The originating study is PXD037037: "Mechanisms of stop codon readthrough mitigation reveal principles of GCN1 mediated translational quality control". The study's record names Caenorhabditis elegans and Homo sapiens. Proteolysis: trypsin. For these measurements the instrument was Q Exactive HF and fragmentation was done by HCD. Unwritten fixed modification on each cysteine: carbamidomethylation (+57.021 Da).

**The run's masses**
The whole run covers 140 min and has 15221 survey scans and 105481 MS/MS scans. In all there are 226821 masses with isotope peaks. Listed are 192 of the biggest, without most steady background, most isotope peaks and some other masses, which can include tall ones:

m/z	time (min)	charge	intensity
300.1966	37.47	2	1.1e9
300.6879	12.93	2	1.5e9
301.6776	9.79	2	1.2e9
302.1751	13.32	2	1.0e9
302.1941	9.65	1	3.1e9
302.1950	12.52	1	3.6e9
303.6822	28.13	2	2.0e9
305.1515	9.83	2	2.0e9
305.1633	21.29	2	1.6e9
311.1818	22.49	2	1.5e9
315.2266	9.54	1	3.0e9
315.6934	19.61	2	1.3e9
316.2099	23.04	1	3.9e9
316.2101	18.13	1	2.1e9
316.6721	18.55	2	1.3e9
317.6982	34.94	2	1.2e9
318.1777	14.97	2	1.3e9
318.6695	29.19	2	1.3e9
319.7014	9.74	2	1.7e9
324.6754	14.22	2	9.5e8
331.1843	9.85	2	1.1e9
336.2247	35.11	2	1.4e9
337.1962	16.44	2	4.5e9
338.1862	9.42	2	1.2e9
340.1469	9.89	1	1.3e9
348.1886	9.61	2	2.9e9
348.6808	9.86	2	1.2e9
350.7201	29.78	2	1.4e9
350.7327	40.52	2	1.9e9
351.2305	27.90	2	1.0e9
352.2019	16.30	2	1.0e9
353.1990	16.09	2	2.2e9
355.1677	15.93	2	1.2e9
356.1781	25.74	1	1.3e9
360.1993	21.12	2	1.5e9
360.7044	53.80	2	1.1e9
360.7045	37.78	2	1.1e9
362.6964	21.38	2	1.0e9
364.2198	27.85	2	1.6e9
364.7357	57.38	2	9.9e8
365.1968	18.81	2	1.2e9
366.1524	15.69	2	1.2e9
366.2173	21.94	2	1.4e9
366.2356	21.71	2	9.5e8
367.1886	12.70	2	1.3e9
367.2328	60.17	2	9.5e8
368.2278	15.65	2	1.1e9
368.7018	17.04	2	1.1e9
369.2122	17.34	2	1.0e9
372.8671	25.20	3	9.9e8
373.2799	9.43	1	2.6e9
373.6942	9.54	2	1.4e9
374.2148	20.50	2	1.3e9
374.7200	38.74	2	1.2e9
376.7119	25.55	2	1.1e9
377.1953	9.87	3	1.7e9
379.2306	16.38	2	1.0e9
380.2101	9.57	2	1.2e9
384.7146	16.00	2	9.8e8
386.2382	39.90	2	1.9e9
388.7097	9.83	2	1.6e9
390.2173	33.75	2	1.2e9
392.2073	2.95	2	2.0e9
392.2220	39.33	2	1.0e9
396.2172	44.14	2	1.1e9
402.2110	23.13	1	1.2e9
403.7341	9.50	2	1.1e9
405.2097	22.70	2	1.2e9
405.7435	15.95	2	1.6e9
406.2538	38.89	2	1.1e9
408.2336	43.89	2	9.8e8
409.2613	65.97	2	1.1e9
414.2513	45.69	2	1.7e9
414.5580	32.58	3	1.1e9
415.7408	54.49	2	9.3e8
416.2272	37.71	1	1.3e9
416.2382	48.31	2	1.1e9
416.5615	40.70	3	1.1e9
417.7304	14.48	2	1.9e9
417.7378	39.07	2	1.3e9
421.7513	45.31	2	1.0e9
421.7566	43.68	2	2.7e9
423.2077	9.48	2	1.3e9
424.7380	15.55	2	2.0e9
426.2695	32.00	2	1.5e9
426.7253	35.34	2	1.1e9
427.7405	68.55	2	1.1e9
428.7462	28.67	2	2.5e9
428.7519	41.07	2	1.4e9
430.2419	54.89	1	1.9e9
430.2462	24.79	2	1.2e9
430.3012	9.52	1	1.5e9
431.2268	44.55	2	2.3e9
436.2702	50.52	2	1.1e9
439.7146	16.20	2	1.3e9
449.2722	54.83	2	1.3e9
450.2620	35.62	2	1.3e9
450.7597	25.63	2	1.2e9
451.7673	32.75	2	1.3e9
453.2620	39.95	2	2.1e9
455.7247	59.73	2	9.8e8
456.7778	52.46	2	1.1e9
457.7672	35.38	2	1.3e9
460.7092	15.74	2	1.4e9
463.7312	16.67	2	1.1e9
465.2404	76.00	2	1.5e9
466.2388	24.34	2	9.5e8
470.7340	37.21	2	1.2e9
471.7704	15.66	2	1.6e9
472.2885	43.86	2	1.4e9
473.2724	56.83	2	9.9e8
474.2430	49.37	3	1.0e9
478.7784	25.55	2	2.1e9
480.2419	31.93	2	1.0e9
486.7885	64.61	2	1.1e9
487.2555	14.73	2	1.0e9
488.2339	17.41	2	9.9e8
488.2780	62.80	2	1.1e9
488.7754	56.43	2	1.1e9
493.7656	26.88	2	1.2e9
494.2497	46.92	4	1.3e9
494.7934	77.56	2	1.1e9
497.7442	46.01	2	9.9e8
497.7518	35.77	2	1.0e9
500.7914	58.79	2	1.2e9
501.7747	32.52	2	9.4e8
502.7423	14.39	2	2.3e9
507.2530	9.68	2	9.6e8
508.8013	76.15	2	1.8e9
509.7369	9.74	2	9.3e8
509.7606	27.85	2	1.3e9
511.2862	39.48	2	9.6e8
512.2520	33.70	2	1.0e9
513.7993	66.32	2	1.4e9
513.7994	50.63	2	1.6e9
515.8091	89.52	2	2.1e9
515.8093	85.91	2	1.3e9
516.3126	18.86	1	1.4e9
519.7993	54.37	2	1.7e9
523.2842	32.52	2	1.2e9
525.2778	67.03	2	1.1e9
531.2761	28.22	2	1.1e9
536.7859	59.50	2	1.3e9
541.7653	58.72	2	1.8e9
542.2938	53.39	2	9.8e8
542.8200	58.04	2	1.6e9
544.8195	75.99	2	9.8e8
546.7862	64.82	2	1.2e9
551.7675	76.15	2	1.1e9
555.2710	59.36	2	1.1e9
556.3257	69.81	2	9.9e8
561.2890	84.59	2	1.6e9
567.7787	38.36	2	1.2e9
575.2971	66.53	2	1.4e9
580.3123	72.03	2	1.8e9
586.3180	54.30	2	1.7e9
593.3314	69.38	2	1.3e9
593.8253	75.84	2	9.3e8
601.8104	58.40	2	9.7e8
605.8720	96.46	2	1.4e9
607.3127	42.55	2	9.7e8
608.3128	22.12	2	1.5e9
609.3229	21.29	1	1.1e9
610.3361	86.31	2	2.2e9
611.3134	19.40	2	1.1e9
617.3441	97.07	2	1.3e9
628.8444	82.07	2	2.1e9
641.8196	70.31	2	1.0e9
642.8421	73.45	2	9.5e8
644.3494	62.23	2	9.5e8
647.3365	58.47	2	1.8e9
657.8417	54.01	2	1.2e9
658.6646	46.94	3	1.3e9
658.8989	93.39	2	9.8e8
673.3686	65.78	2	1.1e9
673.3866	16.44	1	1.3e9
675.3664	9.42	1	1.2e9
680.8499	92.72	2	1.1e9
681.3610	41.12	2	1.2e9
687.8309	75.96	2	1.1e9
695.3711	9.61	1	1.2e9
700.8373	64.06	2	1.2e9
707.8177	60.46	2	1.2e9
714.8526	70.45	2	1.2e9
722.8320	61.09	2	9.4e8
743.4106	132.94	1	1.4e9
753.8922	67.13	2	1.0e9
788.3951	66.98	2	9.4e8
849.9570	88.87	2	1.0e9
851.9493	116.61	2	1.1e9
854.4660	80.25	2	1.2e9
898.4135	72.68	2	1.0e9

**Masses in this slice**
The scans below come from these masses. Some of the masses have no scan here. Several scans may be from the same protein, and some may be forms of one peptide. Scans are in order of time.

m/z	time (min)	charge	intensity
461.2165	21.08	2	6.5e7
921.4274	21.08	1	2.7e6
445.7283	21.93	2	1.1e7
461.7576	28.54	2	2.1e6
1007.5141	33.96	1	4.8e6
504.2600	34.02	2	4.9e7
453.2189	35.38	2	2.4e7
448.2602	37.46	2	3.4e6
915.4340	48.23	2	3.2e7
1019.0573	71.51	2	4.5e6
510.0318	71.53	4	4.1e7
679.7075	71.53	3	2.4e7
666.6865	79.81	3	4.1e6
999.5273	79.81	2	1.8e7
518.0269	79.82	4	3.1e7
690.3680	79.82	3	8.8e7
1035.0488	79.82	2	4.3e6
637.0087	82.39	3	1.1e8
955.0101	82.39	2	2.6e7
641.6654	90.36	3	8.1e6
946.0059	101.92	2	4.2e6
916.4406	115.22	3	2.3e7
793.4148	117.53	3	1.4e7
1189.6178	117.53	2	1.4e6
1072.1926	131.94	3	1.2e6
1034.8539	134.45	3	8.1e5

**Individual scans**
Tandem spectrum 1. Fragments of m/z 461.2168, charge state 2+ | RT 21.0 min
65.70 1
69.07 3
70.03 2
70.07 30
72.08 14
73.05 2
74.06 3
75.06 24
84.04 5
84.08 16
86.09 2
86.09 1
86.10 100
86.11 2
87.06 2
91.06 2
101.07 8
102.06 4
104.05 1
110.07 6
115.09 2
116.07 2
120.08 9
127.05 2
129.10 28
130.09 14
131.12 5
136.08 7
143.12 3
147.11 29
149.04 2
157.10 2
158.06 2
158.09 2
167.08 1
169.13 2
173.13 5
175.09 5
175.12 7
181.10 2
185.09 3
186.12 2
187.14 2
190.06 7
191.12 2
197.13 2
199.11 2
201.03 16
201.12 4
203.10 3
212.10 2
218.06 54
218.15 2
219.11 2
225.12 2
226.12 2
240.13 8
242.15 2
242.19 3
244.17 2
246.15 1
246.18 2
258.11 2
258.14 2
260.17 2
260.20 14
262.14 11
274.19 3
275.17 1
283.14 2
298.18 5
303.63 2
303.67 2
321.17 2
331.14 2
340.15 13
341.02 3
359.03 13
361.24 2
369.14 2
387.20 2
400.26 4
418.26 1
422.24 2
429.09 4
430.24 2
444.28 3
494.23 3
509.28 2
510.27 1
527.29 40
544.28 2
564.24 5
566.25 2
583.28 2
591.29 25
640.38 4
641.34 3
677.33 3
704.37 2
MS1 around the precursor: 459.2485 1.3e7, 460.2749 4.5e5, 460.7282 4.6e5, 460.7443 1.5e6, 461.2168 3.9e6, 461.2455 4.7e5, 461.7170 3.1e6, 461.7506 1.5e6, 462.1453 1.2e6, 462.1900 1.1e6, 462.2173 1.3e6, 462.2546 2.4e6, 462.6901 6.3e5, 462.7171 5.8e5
Fragment ions: {"imm. P": 70.07, "imm. T": 74.06, "imm. L/I": 86.10, "imm. M": 104.05, "y1-NH3": 158.09, "y1": 175.12, "a2": 190.06, "b2": 218.06, "y2": 246.15, "b3": 331.14, "y4-CH4SO": 430.24, "y4": 494.23, "y5-CH4SO": 527.29, "y5": 591.29, "y6-CH4SO": 640.38, "y6": 704.37}
Best candidate: GCIPTM(+15.99)AR (high)

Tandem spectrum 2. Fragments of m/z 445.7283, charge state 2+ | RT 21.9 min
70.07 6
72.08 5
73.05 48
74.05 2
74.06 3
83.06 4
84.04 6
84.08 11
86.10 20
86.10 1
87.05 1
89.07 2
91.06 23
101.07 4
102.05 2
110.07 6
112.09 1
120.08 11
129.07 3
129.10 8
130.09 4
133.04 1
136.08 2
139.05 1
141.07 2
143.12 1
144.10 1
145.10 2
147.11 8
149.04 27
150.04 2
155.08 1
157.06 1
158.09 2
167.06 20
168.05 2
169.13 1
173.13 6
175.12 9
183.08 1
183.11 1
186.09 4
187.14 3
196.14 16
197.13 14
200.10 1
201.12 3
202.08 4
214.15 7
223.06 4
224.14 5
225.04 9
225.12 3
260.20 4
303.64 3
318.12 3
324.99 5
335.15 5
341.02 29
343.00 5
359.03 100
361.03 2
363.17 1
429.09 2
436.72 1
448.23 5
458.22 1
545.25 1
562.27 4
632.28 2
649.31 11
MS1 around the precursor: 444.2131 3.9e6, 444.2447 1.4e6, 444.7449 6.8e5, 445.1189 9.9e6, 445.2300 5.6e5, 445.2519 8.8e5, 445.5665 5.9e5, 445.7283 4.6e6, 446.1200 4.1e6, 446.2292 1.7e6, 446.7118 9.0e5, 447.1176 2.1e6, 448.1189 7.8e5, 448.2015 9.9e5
Fragment ions: {"imm. Q-NH3": 84.04, "imm. L/I": 86.10, "imm. N": 87.05, "a1": 101.07, "imm. R-NH3": 112.09, "imm. C(cam)": 133.04, "y1-NH3": 158.09, "y1": 175.12, "a2": 214.15, "b2-H2O": 224.14, "b2-NH3": 225.12, "y2-NH3": 318.12, "y2": 335.15, "prec-H2O++": 436.72, "y3": 448.23, "y4-NH3": 545.25, "y4": 562.27, "y5-NH3": 632.28, "y5": 649.31}
Best candidate: QLSNLCR (high)

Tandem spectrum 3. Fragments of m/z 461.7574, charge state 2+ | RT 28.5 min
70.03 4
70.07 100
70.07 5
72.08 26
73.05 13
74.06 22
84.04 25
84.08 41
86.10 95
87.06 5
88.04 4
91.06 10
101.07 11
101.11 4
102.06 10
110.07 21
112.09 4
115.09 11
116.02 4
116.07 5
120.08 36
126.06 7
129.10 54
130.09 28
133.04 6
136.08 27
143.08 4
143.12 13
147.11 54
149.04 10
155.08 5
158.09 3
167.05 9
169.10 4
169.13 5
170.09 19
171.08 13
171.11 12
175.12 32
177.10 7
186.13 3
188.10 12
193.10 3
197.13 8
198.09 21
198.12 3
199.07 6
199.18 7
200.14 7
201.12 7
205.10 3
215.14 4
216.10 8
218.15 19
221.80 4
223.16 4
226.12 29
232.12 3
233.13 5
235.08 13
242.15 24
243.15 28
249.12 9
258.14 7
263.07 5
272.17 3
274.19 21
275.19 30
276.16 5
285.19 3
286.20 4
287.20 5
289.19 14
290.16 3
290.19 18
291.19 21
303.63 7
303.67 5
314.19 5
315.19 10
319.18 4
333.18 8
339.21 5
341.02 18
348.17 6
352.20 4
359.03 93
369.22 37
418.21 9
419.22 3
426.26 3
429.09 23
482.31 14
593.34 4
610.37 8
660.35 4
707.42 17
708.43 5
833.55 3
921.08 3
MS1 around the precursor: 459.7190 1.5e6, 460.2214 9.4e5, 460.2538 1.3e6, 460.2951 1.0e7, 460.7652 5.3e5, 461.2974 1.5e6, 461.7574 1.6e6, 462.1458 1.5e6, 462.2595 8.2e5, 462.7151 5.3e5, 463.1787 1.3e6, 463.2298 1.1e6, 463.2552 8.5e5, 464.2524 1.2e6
Fragment ions: {"imm. P": 70.07, "imm. Q-NH3": 84.04, "imm. L/I": 86.10, "a1": 101.07, "imm. R-NH3": 112.09, "y1-NH3": 158.09, "y1": 175.12, "a2": 188.10, "b2-H2O": 198.09, "b2-NH3": 199.07, "b2": 216.10, "y2": 272.17, "y3-NH3": 352.20, "y3": 369.22, "y4": 482.31, "y5-NH3": 593.34, "y5": 610.37, "y6": 707.42}
Best candidate: QSPQLPPR (high)

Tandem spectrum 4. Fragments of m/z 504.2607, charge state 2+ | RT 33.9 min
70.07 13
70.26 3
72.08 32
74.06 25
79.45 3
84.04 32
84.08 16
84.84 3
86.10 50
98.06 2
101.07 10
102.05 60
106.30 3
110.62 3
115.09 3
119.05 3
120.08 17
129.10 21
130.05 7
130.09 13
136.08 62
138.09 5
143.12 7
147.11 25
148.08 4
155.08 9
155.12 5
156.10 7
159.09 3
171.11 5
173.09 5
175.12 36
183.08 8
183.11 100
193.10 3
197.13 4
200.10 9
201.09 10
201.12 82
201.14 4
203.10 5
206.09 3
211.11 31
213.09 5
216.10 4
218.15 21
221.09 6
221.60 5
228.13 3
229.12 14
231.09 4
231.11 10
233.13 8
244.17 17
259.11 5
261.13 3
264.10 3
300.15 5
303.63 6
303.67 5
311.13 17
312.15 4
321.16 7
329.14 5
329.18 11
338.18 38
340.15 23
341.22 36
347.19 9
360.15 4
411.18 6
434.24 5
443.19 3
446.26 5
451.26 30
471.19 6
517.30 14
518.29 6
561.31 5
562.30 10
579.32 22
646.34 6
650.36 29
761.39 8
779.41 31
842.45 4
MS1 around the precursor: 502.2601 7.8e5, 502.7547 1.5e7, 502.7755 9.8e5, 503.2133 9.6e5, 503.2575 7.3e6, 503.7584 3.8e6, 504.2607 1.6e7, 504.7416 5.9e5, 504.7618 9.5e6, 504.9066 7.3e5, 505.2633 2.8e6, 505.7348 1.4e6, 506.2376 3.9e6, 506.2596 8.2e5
Fragment ions: {"imm. V": 72.08, "imm. E-H2O": 84.04, "imm. L/I": 86.10, "imm. Q": 101.07, "a1": 102.05, "imm. Y": 136.08, "int(EA-CO)": 173.09, "y1": 175.12, "int(EA-H2O)": 183.08, "int(AQ)": 200.10, "int(EA)": 201.09, "a2": 201.12, "b2-H2O": 211.11, "b2": 229.12, "int(VEA)": 300.15, "int(EAQ-H2O)": 311.13, "y2-NH3": 321.16, "int(EAQ)": 329.14, "y2": 338.18, "b3-H2O": 340.15, "b4-H2O": 411.18, "y3-NH3": 434.24, "y3": 451.26, "y4-NH3": 562.30, "y4": 579.32, "y5": 650.36, "y6-H2O": 761.39, "y6": 779.41}
Best candidate: EVEAQIYR (high)

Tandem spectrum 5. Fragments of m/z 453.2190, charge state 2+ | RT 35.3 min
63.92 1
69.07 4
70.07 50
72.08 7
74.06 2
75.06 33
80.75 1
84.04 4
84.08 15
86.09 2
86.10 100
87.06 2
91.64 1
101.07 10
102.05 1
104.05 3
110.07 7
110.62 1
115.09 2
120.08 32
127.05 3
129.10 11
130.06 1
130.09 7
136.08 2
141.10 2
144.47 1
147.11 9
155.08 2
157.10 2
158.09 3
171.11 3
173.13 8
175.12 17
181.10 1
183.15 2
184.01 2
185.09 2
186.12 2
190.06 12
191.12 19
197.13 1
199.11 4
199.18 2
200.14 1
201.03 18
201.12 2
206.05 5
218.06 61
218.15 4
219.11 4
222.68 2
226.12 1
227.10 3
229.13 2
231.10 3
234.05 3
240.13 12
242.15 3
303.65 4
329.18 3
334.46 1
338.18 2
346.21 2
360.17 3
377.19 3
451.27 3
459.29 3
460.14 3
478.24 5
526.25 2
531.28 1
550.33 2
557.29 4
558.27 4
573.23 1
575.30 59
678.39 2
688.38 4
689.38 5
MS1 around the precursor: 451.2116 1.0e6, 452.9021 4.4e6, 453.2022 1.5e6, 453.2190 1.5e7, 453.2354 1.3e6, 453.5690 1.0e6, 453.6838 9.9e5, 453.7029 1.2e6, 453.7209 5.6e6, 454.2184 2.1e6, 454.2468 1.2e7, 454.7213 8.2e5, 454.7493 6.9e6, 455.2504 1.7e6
Against scan 1, the neutral mass is about 16.00 Da lighter. The peaks in common include scan 1's b2 and y1. Moved by the same mass: scan 1's y4 to 478.24, y5 to 575.30, y6 to 688.38.
Fragment ions: {"imm. P": 70.07, "imm. T": 74.06, "imm. L/I": 86.10, "imm. M": 104.05, "y1-NH3": 158.09, "int(PT-CO)": 171.11, "y1": 175.12, "int(PT-H2O)": 181.10, "a2": 190.06, "int(PT)": 199.11, "b2": 218.06, "y2-NH3": 229.13, "y3-NH3": 360.17, "y3": 377.19, "y4": 478.24, "y5-H2O": 557.29, "y5-NH3": 558.27, "y5": 575.30, "y6": 688.38}
Best candidate: GCIPTMAR (high)

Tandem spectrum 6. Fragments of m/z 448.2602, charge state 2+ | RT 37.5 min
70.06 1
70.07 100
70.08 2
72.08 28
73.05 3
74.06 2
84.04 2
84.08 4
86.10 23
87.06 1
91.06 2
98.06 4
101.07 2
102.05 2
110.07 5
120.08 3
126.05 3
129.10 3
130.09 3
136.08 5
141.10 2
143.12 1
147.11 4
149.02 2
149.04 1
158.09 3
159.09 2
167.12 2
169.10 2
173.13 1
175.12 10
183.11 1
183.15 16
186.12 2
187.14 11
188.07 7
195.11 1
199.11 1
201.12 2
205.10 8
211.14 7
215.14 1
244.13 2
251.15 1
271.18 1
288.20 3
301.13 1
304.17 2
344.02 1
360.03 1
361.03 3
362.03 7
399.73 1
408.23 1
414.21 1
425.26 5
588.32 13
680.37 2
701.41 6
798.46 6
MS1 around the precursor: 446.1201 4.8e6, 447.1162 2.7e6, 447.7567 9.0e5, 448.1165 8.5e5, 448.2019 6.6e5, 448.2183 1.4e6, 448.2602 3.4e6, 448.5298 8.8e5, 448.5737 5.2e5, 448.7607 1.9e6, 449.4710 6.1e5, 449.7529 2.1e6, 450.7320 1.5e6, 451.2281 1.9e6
Fragment ions: {"imm. P": 70.07, "imm. L/I": 86.10, "imm. H": 110.07, "imm. Y": 136.08, "y1-NH3": 158.09, "a2": 167.12, "y1": 175.12, "int(PL-CO)": 183.15, "b2": 195.11, "int(PL)": 211.14, "int(HL)": 251.15, "y2-NH3": 271.18, "y2": 288.20, "int(YH)": 301.13, "y6++": 399.73, "y3-NH3": 408.23, "int(LYH)": 414.21, "y3": 425.26, "y4": 588.32, "y5": 701.41, "y6": 798.46}
Best candidate: PPLYHLR (high)

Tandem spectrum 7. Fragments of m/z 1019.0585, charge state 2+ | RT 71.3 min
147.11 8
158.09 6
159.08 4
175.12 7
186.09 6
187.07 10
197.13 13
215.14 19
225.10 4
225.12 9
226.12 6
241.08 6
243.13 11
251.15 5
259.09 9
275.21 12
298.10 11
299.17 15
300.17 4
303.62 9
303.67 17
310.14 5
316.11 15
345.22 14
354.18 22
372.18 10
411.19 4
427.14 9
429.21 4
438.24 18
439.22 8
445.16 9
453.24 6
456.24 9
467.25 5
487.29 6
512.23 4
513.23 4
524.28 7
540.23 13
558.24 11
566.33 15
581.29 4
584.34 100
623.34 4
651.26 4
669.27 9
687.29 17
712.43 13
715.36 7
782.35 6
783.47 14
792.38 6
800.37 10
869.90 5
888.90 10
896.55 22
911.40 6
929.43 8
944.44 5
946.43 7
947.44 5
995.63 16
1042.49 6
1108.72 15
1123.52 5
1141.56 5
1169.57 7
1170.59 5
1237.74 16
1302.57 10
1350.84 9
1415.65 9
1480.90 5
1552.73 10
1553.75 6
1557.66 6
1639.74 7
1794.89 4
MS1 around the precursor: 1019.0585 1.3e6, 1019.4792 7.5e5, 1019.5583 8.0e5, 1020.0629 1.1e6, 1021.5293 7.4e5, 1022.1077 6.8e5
Fragment ions: {"y1": 147.11, "int(EG-CO)": 159.08, "int(EG)": 187.07, "a2": 215.14, "b2-H2O": 225.12, "int(EE-H2O)": 241.08, "b2": 243.13, "int(EE)": 259.09, "y2": 275.21, "int(EGE-H2O)": 298.10, "int(PPD)": 310.14, "int(EGE)": 316.11, "b3": 372.18, "b4-H2O": 411.19, "int(KPPD)": 438.24, "int(EGEE)": 445.16, "y4": 487.29, "b5-H2O": 540.23, "b5": 558.24, "y5-H2O": 566.33, "y5": 584.34, "b6-H2O": 669.27, "b6": 687.29, "y6": 712.43, "b7-H2O": 782.35, "y7": 783.47, "b7": 800.37, "y8": 896.55, "b8-H2O": 911.40, "y9": 995.63, "b9": 1042.49, "y10": 1108.72, "b10": 1141.56, "y11": 1237.74, "y12": 1350.84}
Best candidate: EIEGEEIEIVLAKPPDKK (high)

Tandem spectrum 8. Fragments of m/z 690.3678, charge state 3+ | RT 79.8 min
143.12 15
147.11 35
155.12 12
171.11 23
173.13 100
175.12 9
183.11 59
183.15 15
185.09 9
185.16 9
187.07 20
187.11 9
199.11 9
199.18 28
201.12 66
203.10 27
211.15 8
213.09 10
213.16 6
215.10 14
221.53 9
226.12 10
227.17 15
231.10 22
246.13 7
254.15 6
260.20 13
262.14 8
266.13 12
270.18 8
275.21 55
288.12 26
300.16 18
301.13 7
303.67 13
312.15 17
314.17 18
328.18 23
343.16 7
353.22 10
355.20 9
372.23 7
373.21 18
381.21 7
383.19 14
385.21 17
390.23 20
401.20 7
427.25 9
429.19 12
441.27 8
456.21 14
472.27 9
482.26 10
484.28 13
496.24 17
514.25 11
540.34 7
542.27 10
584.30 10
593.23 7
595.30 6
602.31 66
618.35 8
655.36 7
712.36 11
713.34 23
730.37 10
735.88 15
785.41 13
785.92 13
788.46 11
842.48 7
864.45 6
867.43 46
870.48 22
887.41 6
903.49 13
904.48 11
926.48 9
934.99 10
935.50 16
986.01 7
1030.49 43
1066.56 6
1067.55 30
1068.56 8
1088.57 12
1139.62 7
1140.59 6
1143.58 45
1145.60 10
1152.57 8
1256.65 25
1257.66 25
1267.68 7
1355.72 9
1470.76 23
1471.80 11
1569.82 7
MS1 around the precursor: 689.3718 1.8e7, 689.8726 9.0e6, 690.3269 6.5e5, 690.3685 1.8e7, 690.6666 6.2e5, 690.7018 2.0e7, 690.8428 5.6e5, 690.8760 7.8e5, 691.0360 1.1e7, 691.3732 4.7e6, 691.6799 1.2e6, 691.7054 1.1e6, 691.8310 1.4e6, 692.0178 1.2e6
Fragment ions: {"int(GL-CO)": 143.12, "y1": 147.11, "int(GL)": 171.11, "a2": 173.13, "b2-H2O": 183.11, "int(PD-CO)": 185.09, "int(LV-CO)": 185.16, "int(EG)": 187.07, "y3-NH3++": 187.11, "int(IL-CO)": 199.18, "b2": 201.12, "int(TE-CO)": 203.10, "int(PD)": 213.09, "int(LV)": 213.16, "int(VD)": 215.10, "int(QP)": 226.12, "int(IL)": 227.17, "int(TE)": 231.10, "int(HQ)": 266.13, "int(GLV)": 270.18, "y2": 275.21, "int(TEG)": 288.12, "int(EGL)": 300.16, "int(YH)": 301.13, "b3-H2O": 312.15, "int(VDV)": 314.17, "int(LVD)": 328.18, "y3-H2O": 372.23, "y3-NH3": 373.21, "int(GLVD)": 385.21, "y3": 390.23, "int(TEGL)": 401.20, "int(LVDV)": 427.25, "int(YHQ)": 429.19, "int(PDDK)": 456.21, "b5-H2O": 482.26, "int(LYHQ)": 542.27, "y5-H2O": 584.30, "y5": 602.31, "y6-H2O": 712.36, "y6-NH3": 713.34, "y6": 730.37, "y12++": 735.88, "y13++": 785.41, "y13++ isotope": 785.92, "y7": 867.43, "y15++": 870.48, "y16-NH3++": 926.48, "y16++": 934.99, "y16++ isotope": 935.50, "y8": 1030.49, "y9": 1143.58, "y10": 1256.65, "y10 isotope": 1257.66, "y11": 1355.72, "y12": 1470.76, "y13": 1569.82}
Best candidate: VTEGLVDVILYHQPDDKK (high)

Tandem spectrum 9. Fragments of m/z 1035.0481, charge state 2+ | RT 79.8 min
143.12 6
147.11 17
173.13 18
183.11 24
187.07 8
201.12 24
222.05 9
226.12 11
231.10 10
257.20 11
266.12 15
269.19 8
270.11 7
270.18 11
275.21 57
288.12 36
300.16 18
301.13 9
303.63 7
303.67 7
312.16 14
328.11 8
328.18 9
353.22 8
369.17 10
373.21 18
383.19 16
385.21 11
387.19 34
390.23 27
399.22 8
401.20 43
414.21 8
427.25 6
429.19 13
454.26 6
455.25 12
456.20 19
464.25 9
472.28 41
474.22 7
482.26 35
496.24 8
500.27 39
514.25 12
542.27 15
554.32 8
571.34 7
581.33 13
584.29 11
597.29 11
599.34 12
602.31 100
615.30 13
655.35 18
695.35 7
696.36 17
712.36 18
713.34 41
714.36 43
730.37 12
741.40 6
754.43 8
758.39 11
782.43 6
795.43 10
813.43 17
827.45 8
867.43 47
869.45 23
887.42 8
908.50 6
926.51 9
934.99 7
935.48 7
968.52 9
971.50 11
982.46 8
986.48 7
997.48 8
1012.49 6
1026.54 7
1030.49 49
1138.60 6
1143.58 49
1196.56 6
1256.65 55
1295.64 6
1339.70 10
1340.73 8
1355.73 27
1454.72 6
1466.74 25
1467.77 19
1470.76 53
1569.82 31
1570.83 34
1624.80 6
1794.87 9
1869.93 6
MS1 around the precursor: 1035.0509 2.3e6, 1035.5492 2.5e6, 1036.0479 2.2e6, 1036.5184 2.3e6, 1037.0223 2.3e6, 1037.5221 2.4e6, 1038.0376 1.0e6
The same neutral mass as scan 8, at another charge and at about the same time. Recurring here: that scan's y7, y8, y9, y10, y11, y12, y13 and y16++.
Fragment ions: {"y1": 147.11, "a2": 173.13, "b2-H2O": 183.11, "int(EG)": 187.07, "b2": 201.12, "int(QP)": 226.12, "int(TE)": 231.10, "y2-H2O": 257.20, "int(HQ)": 266.12, "int(TEG-H2O)": 270.11, "int(GLV)": 270.18, "y2": 275.21, "int(TEG)": 288.12, "int(EGL)": 300.16, "int(YH)": 301.13, "b3-H2O": 312.16, "int(PDD)": 328.11, "int(LVD)": 328.18, "b4-H2O": 369.17, "y3-NH3": 373.21, "int(GLVD)": 385.21, "b4": 387.19, "y3": 390.23, "int(EGLV)": 399.22, "int(TEGL)": 401.20, "int(LVDV)": 427.25, "int(YHQ)": 429.19, "a5": 472.28, "b5-H2O": 482.26, "b5": 500.27, "int(LYHQ)": 542.27, "a6": 571.34, "b6-H2O": 581.33, "y5-H2O": 584.29, "b6": 599.34, "y5": 602.31, "b7-H2O": 696.36, "y6-H2O": 712.36, "y6-NH3": 713.34, "b7": 714.36, "y6": 730.37, "b8-H2O": 795.43, "b8": 813.43, "y7": 867.43, "b9-H2O": 908.50, "b9": 926.51, "y16++": 934.99, "y8-H2O": 1012.49, "prec-NH3++": 1026.54, "y8": 1030.49, "y9": 1143.58, "y10": 1256.65, "y11": 1355.73, "b13": 1467.77, "y12": 1470.76, "y13": 1569.82, "y13 isotope": 1570.83, "b16": 1794.87}
Best candidate: VTEGLVDVILYHQPDDKK (high)

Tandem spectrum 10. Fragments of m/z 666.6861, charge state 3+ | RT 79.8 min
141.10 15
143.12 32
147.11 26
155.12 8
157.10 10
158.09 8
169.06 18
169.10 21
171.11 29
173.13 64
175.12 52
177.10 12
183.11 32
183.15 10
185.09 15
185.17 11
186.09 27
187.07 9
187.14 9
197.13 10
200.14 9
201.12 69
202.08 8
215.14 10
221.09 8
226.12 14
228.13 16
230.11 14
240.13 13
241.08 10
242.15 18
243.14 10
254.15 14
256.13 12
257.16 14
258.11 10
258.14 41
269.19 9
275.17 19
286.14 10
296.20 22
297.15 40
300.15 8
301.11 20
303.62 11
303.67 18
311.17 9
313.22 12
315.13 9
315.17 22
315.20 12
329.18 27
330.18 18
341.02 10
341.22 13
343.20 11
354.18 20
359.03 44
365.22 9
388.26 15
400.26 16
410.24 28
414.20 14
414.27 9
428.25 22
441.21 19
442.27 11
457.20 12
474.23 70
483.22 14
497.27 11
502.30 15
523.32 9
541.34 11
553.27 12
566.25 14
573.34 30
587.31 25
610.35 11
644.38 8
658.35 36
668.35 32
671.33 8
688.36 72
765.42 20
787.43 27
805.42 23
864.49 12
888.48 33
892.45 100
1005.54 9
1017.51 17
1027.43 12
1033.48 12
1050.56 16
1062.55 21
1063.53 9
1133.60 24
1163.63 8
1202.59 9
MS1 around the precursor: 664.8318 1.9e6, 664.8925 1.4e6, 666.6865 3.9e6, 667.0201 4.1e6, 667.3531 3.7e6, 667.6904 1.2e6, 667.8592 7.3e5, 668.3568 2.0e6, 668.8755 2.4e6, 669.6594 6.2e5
Fragment ions: {"y1": 147.11, "a2": 173.13, "b2-H2O": 183.11, "b2": 201.12, "int(PAG)": 226.12, "int(LGG)": 228.13, "int(SPA)": 256.13, "y2-H2O": 257.16, "y2-NH3": 258.14, "y2": 275.17, "int(VDA)": 286.14, "b3-H2O": 296.20, "int(DAN)": 301.11, "int(GQE)": 315.13, "int(SLGG)": 315.17, "int(LGGI)": 341.22, "int(PAGQ)": 354.18, "y3": 388.26, "a5": 400.26, "b5-H2O": 410.24, "int(DANL)": 414.20, "b5": 428.25, "int(PAGQE)": 483.22, "y4": 502.30, "b6-H2O": 523.32, "b6": 541.34, "y5": 573.34, "b7-H2O": 610.35, "y6-NH3": 671.33, "y6": 688.36, "y7": 787.43, "y8": 888.48, "y9": 1017.51, "y11": 1202.59}
Best candidate: LSLGGISPAGQETVDANLQK (high)
Apparently also in the isolation window: VTAGISFAIPSDR, charge 2, m/z 667.36; its peaks: y1 175.12, b4 329.18, y4 474.23, y5 587.31, y6 658.35, y7 805.42, y8 892.45, y9 1005.54, y10 1062.55, y11 1133.60

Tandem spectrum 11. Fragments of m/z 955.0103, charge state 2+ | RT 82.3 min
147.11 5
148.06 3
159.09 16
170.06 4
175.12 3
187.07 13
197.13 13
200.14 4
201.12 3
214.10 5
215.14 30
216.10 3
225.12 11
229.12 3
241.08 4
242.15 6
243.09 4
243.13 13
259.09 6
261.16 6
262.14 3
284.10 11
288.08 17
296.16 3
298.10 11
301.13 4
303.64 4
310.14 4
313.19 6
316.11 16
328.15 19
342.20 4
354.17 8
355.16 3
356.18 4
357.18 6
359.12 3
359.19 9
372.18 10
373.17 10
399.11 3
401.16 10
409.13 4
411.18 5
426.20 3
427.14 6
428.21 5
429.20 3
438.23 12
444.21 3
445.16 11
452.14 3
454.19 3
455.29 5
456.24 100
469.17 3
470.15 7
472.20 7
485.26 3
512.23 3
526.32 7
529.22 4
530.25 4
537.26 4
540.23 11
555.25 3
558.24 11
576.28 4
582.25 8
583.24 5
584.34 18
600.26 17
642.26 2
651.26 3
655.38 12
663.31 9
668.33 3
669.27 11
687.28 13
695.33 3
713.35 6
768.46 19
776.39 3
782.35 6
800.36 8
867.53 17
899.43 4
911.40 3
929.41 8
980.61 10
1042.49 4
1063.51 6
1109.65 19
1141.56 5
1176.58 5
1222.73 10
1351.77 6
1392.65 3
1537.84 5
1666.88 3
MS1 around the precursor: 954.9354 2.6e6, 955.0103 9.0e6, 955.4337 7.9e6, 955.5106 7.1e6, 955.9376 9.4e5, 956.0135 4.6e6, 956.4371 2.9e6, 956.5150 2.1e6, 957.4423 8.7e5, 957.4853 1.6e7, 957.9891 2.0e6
Against scan 7, this peptide measures about 128.10 Da lighter. Shared peaks include scan 7's b2, b3, b5, b6, b7, b9, b10 and y1. Moved by the same mass: scan 7's y4 to 359.19 (y3 here), y5 to 456.24 (y4 here), y6 to 584.34 (y5 here), y7 to 655.38 (y6 here), y8 to 768.46 (y7 here).
Fragment ions: {"y1": 147.11, "int(EG)": 187.07, "int(AK)": 200.14, "a2": 215.14, "b2-H2O": 225.12, "int(EE-H2O)": 241.08, "b2": 243.13, "int(EE)": 259.09, "y2": 262.14, "int(EGE-H2O)": 298.10, "int(PPD)": 310.14, "int(EGE)": 316.11, "int(EIV)": 342.20, "b3-H2O": 354.17, "y3": 359.19, "b3": 372.18, "b4-H2O": 411.18, "b4": 429.20, "y4-H2O": 438.23, "int(EGEE)": 445.16, "int(IEIV)": 455.29, "y4": 456.24, "int(EIEI)": 485.26, "a5": 530.25, "b5-H2O": 540.23, "b5": 558.24, "y5": 584.34, "y6": 655.38, "b6-H2O": 669.27, "b6": 687.28, "y7": 768.46, "b7-H2O": 782.35, "b7": 800.36, "y8": 867.53, "b8-H2O": 911.40, "b8": 929.41, "y9": 980.61, "b9": 1042.49, "y10": 1109.65, "b10": 1141.56, "y11": 1222.73, "y12": 1351.77, "y14": 1537.84, "y15": 1666.88}
Best candidate: EIEGEEIEIVLAKPPDK (high)

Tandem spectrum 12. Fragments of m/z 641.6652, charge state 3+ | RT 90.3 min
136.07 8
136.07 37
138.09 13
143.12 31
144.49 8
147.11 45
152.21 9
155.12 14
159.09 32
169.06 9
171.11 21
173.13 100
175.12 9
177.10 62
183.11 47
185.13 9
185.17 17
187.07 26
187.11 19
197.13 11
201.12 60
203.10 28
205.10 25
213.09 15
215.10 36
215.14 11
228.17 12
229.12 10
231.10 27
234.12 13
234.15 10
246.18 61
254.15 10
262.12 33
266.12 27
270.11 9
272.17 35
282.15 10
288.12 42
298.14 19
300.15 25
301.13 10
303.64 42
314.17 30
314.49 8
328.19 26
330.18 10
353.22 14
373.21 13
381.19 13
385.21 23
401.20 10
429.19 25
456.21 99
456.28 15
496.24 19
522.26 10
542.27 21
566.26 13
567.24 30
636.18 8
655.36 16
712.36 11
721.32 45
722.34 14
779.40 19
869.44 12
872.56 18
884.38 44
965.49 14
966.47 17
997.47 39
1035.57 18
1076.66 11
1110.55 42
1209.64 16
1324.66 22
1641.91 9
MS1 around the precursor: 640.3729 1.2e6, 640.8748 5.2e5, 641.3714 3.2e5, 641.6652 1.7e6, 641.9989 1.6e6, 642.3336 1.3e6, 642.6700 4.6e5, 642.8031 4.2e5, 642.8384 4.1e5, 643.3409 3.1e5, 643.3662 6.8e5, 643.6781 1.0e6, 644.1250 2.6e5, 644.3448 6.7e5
Fragment ions: {"imm. Y": 136.07, "y1": 147.11, "a2": 173.13, "b2-H2O": 183.11, "b2": 201.12, "int(TEG-H2O)": 270.11, "int(EGL-H2O)": 282.15, "int(TEG)": 288.12, "int(EGL)": 300.15, "int(VDV)": 314.17, "int(LVD)": 328.19, "int(GLVD)": 385.21, "int(TEGL)": 401.20, "int(YHQ)": 429.19, "y4": 456.21, "int(LYHQ)": 542.27, "y5-H2O": 566.26, "y5-NH3": 567.24, "y12++": 712.36, "y6": 721.32, "y7": 884.38, "y8": 997.47, "y9": 1110.55, "y10": 1209.64, "y11": 1324.66}
Best candidate: VTEGLVDVILYHQPD(-18.01)DK (low) or VTEGLVDVILYHQPDD(-18.01)K (low)

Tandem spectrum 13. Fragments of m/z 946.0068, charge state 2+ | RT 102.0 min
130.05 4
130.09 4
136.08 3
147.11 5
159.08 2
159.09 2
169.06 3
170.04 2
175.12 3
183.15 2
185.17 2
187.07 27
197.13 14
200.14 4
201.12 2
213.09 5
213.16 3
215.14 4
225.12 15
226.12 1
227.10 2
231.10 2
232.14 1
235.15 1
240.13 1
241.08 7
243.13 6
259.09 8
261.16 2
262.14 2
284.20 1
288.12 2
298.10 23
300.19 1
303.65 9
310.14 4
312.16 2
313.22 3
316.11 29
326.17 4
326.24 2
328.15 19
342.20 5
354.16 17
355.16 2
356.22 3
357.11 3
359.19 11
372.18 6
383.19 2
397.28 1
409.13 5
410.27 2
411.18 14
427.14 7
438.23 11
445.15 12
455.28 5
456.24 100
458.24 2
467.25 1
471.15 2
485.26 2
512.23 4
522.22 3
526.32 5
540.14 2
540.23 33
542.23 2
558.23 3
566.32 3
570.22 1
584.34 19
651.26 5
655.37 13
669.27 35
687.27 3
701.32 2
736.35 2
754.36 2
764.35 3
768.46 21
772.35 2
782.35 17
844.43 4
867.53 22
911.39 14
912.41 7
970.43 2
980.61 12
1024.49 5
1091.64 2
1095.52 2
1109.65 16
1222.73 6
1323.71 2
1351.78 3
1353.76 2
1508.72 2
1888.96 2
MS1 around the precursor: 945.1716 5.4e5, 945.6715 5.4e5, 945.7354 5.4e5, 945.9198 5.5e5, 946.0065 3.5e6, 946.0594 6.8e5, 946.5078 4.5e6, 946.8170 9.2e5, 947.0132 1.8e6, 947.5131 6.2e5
Against scan 11, the neutral mass is about 18.01 Da lighter. The peaks in common include that scan's y5, y6, y7, y8, y9, y10, y11 and y12. Moved by the same mass: that scan's b5 to 540.23, b6 to 669.27, b7 to 782.35, b8 to 911.39.
Fragment ions: {"y1-NH3": 130.09, "y1": 147.11, "int(EG-CO)": 159.08, "int(GE(-18.01))": 169.06, "int(IV-CO)": 185.17, "int(EG)": 187.07, "int(AK)": 200.14, "int(PD)": 213.09, "int(IV)": 213.16, "a2": 215.14, "b2-H2O": 225.12, "int(E(-18.01)E)": 241.08, "b2": 243.13, "y2": 262.14, "int(VLA)": 284.20, "int(EGE(-18.01))": 298.10, "int(PPD)": 310.14, "int(LAK)": 313.22, "int(IVL)": 326.24, "int(EIV)": 342.20, "b3-H2O": 354.16, "int(IEI)": 356.22, "y3": 359.19, "b3": 372.18, "int(IVLA)": 397.28, "int(LAKP)": 410.27, "b4-H2O": 411.18, "int(EGE(-18.01)E)": 427.14, "y4-H2O": 438.23, "int(IEIV)": 455.28, "y4": 456.24, "int(EIEI)": 485.26, "a5": 512.23, "b5-H2O": 522.22, "b5": 540.23, "y5-H2O": 566.32, "y5": 584.34, "b6-H2O": 651.26, "y6": 655.37, "b6": 669.27, "a7": 754.36, "b7-H2O": 764.35, "y7": 768.46, "b7": 782.35, "y8": 867.53, "b8": 911.39, "y9": 980.61, "y10-H2O": 1091.64, "y10": 1109.65, "y11": 1222.73, "y12": 1351.78}
Best candidate: EIEGE(-18.01)EIEIVLAKPPDK (fairly high)

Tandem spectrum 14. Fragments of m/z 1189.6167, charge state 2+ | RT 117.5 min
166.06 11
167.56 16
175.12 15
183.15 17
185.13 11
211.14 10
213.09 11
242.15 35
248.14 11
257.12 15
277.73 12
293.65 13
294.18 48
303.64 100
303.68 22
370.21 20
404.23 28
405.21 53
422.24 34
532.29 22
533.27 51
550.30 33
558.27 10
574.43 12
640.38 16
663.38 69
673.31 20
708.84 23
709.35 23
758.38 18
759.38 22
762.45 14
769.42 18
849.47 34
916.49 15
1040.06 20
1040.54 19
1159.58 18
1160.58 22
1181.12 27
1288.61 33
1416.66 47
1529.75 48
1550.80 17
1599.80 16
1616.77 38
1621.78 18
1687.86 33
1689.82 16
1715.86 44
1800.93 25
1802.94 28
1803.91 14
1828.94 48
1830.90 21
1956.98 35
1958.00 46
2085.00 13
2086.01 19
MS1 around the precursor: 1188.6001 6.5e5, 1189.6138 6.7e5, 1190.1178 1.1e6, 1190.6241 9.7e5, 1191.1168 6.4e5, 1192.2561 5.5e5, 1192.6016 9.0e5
Fragment ions: {"b2": 185.13, "int(LQ)": 242.15, "int(QQ)": 257.12, "y2": 294.18, "int(LQQ)": 370.21, "y3-H2O": 404.23, "y3-NH3": 405.21, "y3": 422.24, "y4-H2O": 532.29, "y4-NH3": 533.27, "y4": 550.30, "b6": 640.38, "y5": 663.38, "b12++": 673.31, "b13++": 708.84, "y6": 762.45, "b7": 769.42, "y7": 849.47, "b8": 916.49, "y18++": 1040.06, "b10": 1159.58, "b10 isotope": 1160.58, "prec-NH3++": 1181.12, "b11": 1288.61, "b13": 1416.66, "b14": 1529.75, "b15": 1616.77, "a16": 1687.86, "b16": 1715.86, "b17": 1828.94, "b18": 1956.98, "b18 isotope": 1958.00}
Best candidate: AIDALREFNEEGALSVLQQFK (high)

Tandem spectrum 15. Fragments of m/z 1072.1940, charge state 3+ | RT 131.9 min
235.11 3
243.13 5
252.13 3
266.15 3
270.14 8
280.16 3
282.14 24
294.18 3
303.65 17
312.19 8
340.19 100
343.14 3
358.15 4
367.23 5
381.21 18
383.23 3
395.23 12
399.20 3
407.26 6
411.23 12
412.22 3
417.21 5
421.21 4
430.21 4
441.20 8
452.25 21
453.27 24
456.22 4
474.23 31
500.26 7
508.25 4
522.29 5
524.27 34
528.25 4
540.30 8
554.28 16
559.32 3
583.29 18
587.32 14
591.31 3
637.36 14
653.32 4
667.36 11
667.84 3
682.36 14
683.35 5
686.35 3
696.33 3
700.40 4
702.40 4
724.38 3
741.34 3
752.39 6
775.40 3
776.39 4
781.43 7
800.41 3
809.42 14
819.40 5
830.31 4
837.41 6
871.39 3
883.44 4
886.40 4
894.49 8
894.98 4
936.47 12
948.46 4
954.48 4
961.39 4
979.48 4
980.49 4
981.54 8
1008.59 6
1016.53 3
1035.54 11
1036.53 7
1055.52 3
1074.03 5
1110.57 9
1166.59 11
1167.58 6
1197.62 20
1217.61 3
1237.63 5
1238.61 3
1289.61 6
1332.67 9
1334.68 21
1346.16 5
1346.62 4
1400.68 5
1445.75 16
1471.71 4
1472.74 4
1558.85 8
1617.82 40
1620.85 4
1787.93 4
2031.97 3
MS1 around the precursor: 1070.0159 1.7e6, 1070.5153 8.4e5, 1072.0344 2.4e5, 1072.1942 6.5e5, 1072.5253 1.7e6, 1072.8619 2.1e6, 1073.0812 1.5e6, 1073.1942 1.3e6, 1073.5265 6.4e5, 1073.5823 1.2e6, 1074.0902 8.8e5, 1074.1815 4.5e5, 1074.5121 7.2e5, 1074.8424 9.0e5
Fragment ions: {"b3": 282.14, "int(PLE)": 340.19, "int(WGGG)": 358.15, "a4": 367.23, "y3": 381.21, "b4": 395.23, "int(APLE)": 411.23, "int(PSVH)": 421.21, "y4": 452.25, "int(PLEL)": 453.27, "int(PSVHS)": 508.25, "b5": 524.27, "int(PLELS)": 540.30, "y5": 583.29, "b6": 637.36, "y12++": 667.84, "y6": 682.36, "b7": 724.38, "y7": 781.43, "y15-H2O++": 800.41, "y15++": 809.42, "y9": 981.54, "y10": 1110.57, "y11": 1197.62, "y24++": 1289.61, "y12": 1334.68, "y25++": 1346.16, "y15": 1617.82, "y17": 1787.93}
Best candidate: (+42.01)-AAPLELSCWGGGWGLPSVHSESLVVMAYAK (high)

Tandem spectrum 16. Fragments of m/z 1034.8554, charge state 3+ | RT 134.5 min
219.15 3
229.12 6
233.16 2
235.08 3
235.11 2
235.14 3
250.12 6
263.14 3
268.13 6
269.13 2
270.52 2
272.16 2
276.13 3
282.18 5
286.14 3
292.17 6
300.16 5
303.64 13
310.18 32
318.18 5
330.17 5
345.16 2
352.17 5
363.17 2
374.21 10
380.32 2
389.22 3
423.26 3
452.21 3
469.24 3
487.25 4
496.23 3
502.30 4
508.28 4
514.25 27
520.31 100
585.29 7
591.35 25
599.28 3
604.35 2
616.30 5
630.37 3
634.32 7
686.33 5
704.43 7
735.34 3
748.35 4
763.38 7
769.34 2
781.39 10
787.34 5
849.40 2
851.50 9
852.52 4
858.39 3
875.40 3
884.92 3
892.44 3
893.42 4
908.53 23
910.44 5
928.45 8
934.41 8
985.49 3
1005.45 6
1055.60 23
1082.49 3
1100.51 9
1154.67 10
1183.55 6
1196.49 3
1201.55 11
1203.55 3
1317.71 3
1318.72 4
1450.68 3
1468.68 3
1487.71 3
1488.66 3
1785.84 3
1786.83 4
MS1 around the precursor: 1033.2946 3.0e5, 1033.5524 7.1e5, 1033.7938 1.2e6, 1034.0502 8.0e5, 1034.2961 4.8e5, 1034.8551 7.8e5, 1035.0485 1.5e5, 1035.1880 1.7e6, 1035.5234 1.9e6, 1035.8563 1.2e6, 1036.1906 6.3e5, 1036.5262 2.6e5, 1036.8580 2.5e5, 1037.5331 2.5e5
Fragment ions: {"int(LD)": 229.12, "int(AY)": 235.11, "int(YV-CO)": 235.14, "int(YV)": 263.14, "int(TPS-H2O)": 268.13, "b3": 272.16, "int(QF)": 276.13, "int(LAP)": 282.18, "int(TPS)": 286.14, "y2-H2O": 292.17, "int(LDA)": 300.16, "y2": 310.18, "int(GFL)": 318.18, "int(TLD)": 330.17, "int(SQF-H2O)": 345.16, "int(FFG)": 352.17, "int(SQF)": 363.17, "int(PLY)": 374.21, "int(GFLA)": 389.22, "y3": 423.26, "b5-H2O": 469.24, "b5": 487.25, "y4-H2O": 502.30, "int(PSTLD)": 514.25, "y4": 520.31, "int(PSTLDA)": 585.29, "y5": 591.35, "b6-H2O": 616.30, "b6": 634.32, "y6": 704.43, "b7-H2O": 763.38, "b7": 781.39, "y7": 851.50, "y8": 908.53, "b8-H2O": 910.44, "b8": 928.45, "b9": 985.49, "y9": 1055.60, "b10-H2O": 1082.49, "b10": 1100.51, "y10": 1154.67, "b11-H2O": 1183.55, "b11": 1201.55, "y11": 1317.71, "y11 isotope": 1318.72, "b14-H2O": 1468.68, "b17": 1785.84, "b17 isotope": 1786.83}
Best candidate: LGTSQFFFGDTPSTLDAYVFGFLAPLYK (high)

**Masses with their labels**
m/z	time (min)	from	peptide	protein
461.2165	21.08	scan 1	GCIPTM(+15.99)AR	SLC25A11
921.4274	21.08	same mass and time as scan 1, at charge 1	GCIPTM(+15.99)AR	SLC25A11
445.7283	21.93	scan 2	QLSNLCR	MTX3
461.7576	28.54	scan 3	QSPQLPPR	MTX3
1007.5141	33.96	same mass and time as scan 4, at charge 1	EVEAQIYR	MTX3
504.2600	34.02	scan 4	EVEAQIYR	MTX3
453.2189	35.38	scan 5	GCIPTMAR	SLC25A11
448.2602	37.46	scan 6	PPLYHLR	MTX3
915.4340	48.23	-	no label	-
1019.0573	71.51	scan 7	EIEGEEIEIVLAKPPDKK	HNRNPR
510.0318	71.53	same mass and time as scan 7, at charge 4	EIEGEEIEIVLAKPPDKK	HNRNPR
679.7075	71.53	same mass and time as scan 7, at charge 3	EIEGEEIEIVLAKPPDKK	HNRNPR
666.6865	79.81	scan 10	LSLGGISPAGQETVDANLQK	MTX3
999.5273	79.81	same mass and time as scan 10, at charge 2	LSLGGISPAGQETVDANLQK	MTX3
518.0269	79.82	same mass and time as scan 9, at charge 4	VTEGLVDVILYHQPDDKK	HNRNPR
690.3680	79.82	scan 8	VTEGLVDVILYHQPDDKK	HNRNPR
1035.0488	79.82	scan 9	VTEGLVDVILYHQPDDKK	HNRNPR
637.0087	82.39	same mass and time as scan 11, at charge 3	EIEGEEIEIVLAKPPDK	HNRNPR
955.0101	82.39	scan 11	EIEGEEIEIVLAKPPDK	HNRNPR
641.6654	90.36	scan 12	VTEGLVDVILYHQPD(-18.01)DK (site uncertain)	HNRNPR
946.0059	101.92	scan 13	EIEGE(-18.01)EIEIVLAKPPDK	HNRNPR
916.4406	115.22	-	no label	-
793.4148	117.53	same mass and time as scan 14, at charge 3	AIDALREFNEEGALSVLQQFK	HNRNPR
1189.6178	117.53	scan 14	AIDALREFNEEGALSVLQQFK	HNRNPR
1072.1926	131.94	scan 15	(+42.01)-AAPLELSCWGGGWGLPSVHSESLVVMAYAK	MTX3
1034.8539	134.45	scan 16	LGTSQFFFGDTPSTLDAYVFGFLAPLYK	MTX3

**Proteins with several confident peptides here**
- Scans 2, 3, 4, 6, 10, 15 and 16: 7 peptides of Metaxin-3 (MTX3, Q5HYI7, Homo sapiens). These scans cover residues 2-31, 157-171, 184-211, 225-231, 243-262 and 283-290 of its 312 residues.
- Scans 7, 8, 9, 11, 12, 13 and 14: 5 peptides of Heterogeneous nuclear ribonucleoprotein R (HNRNPR, O43390, Homo sapiens). These scans cover residues 64-84, 269-286 and 398-415 of its 633 residues.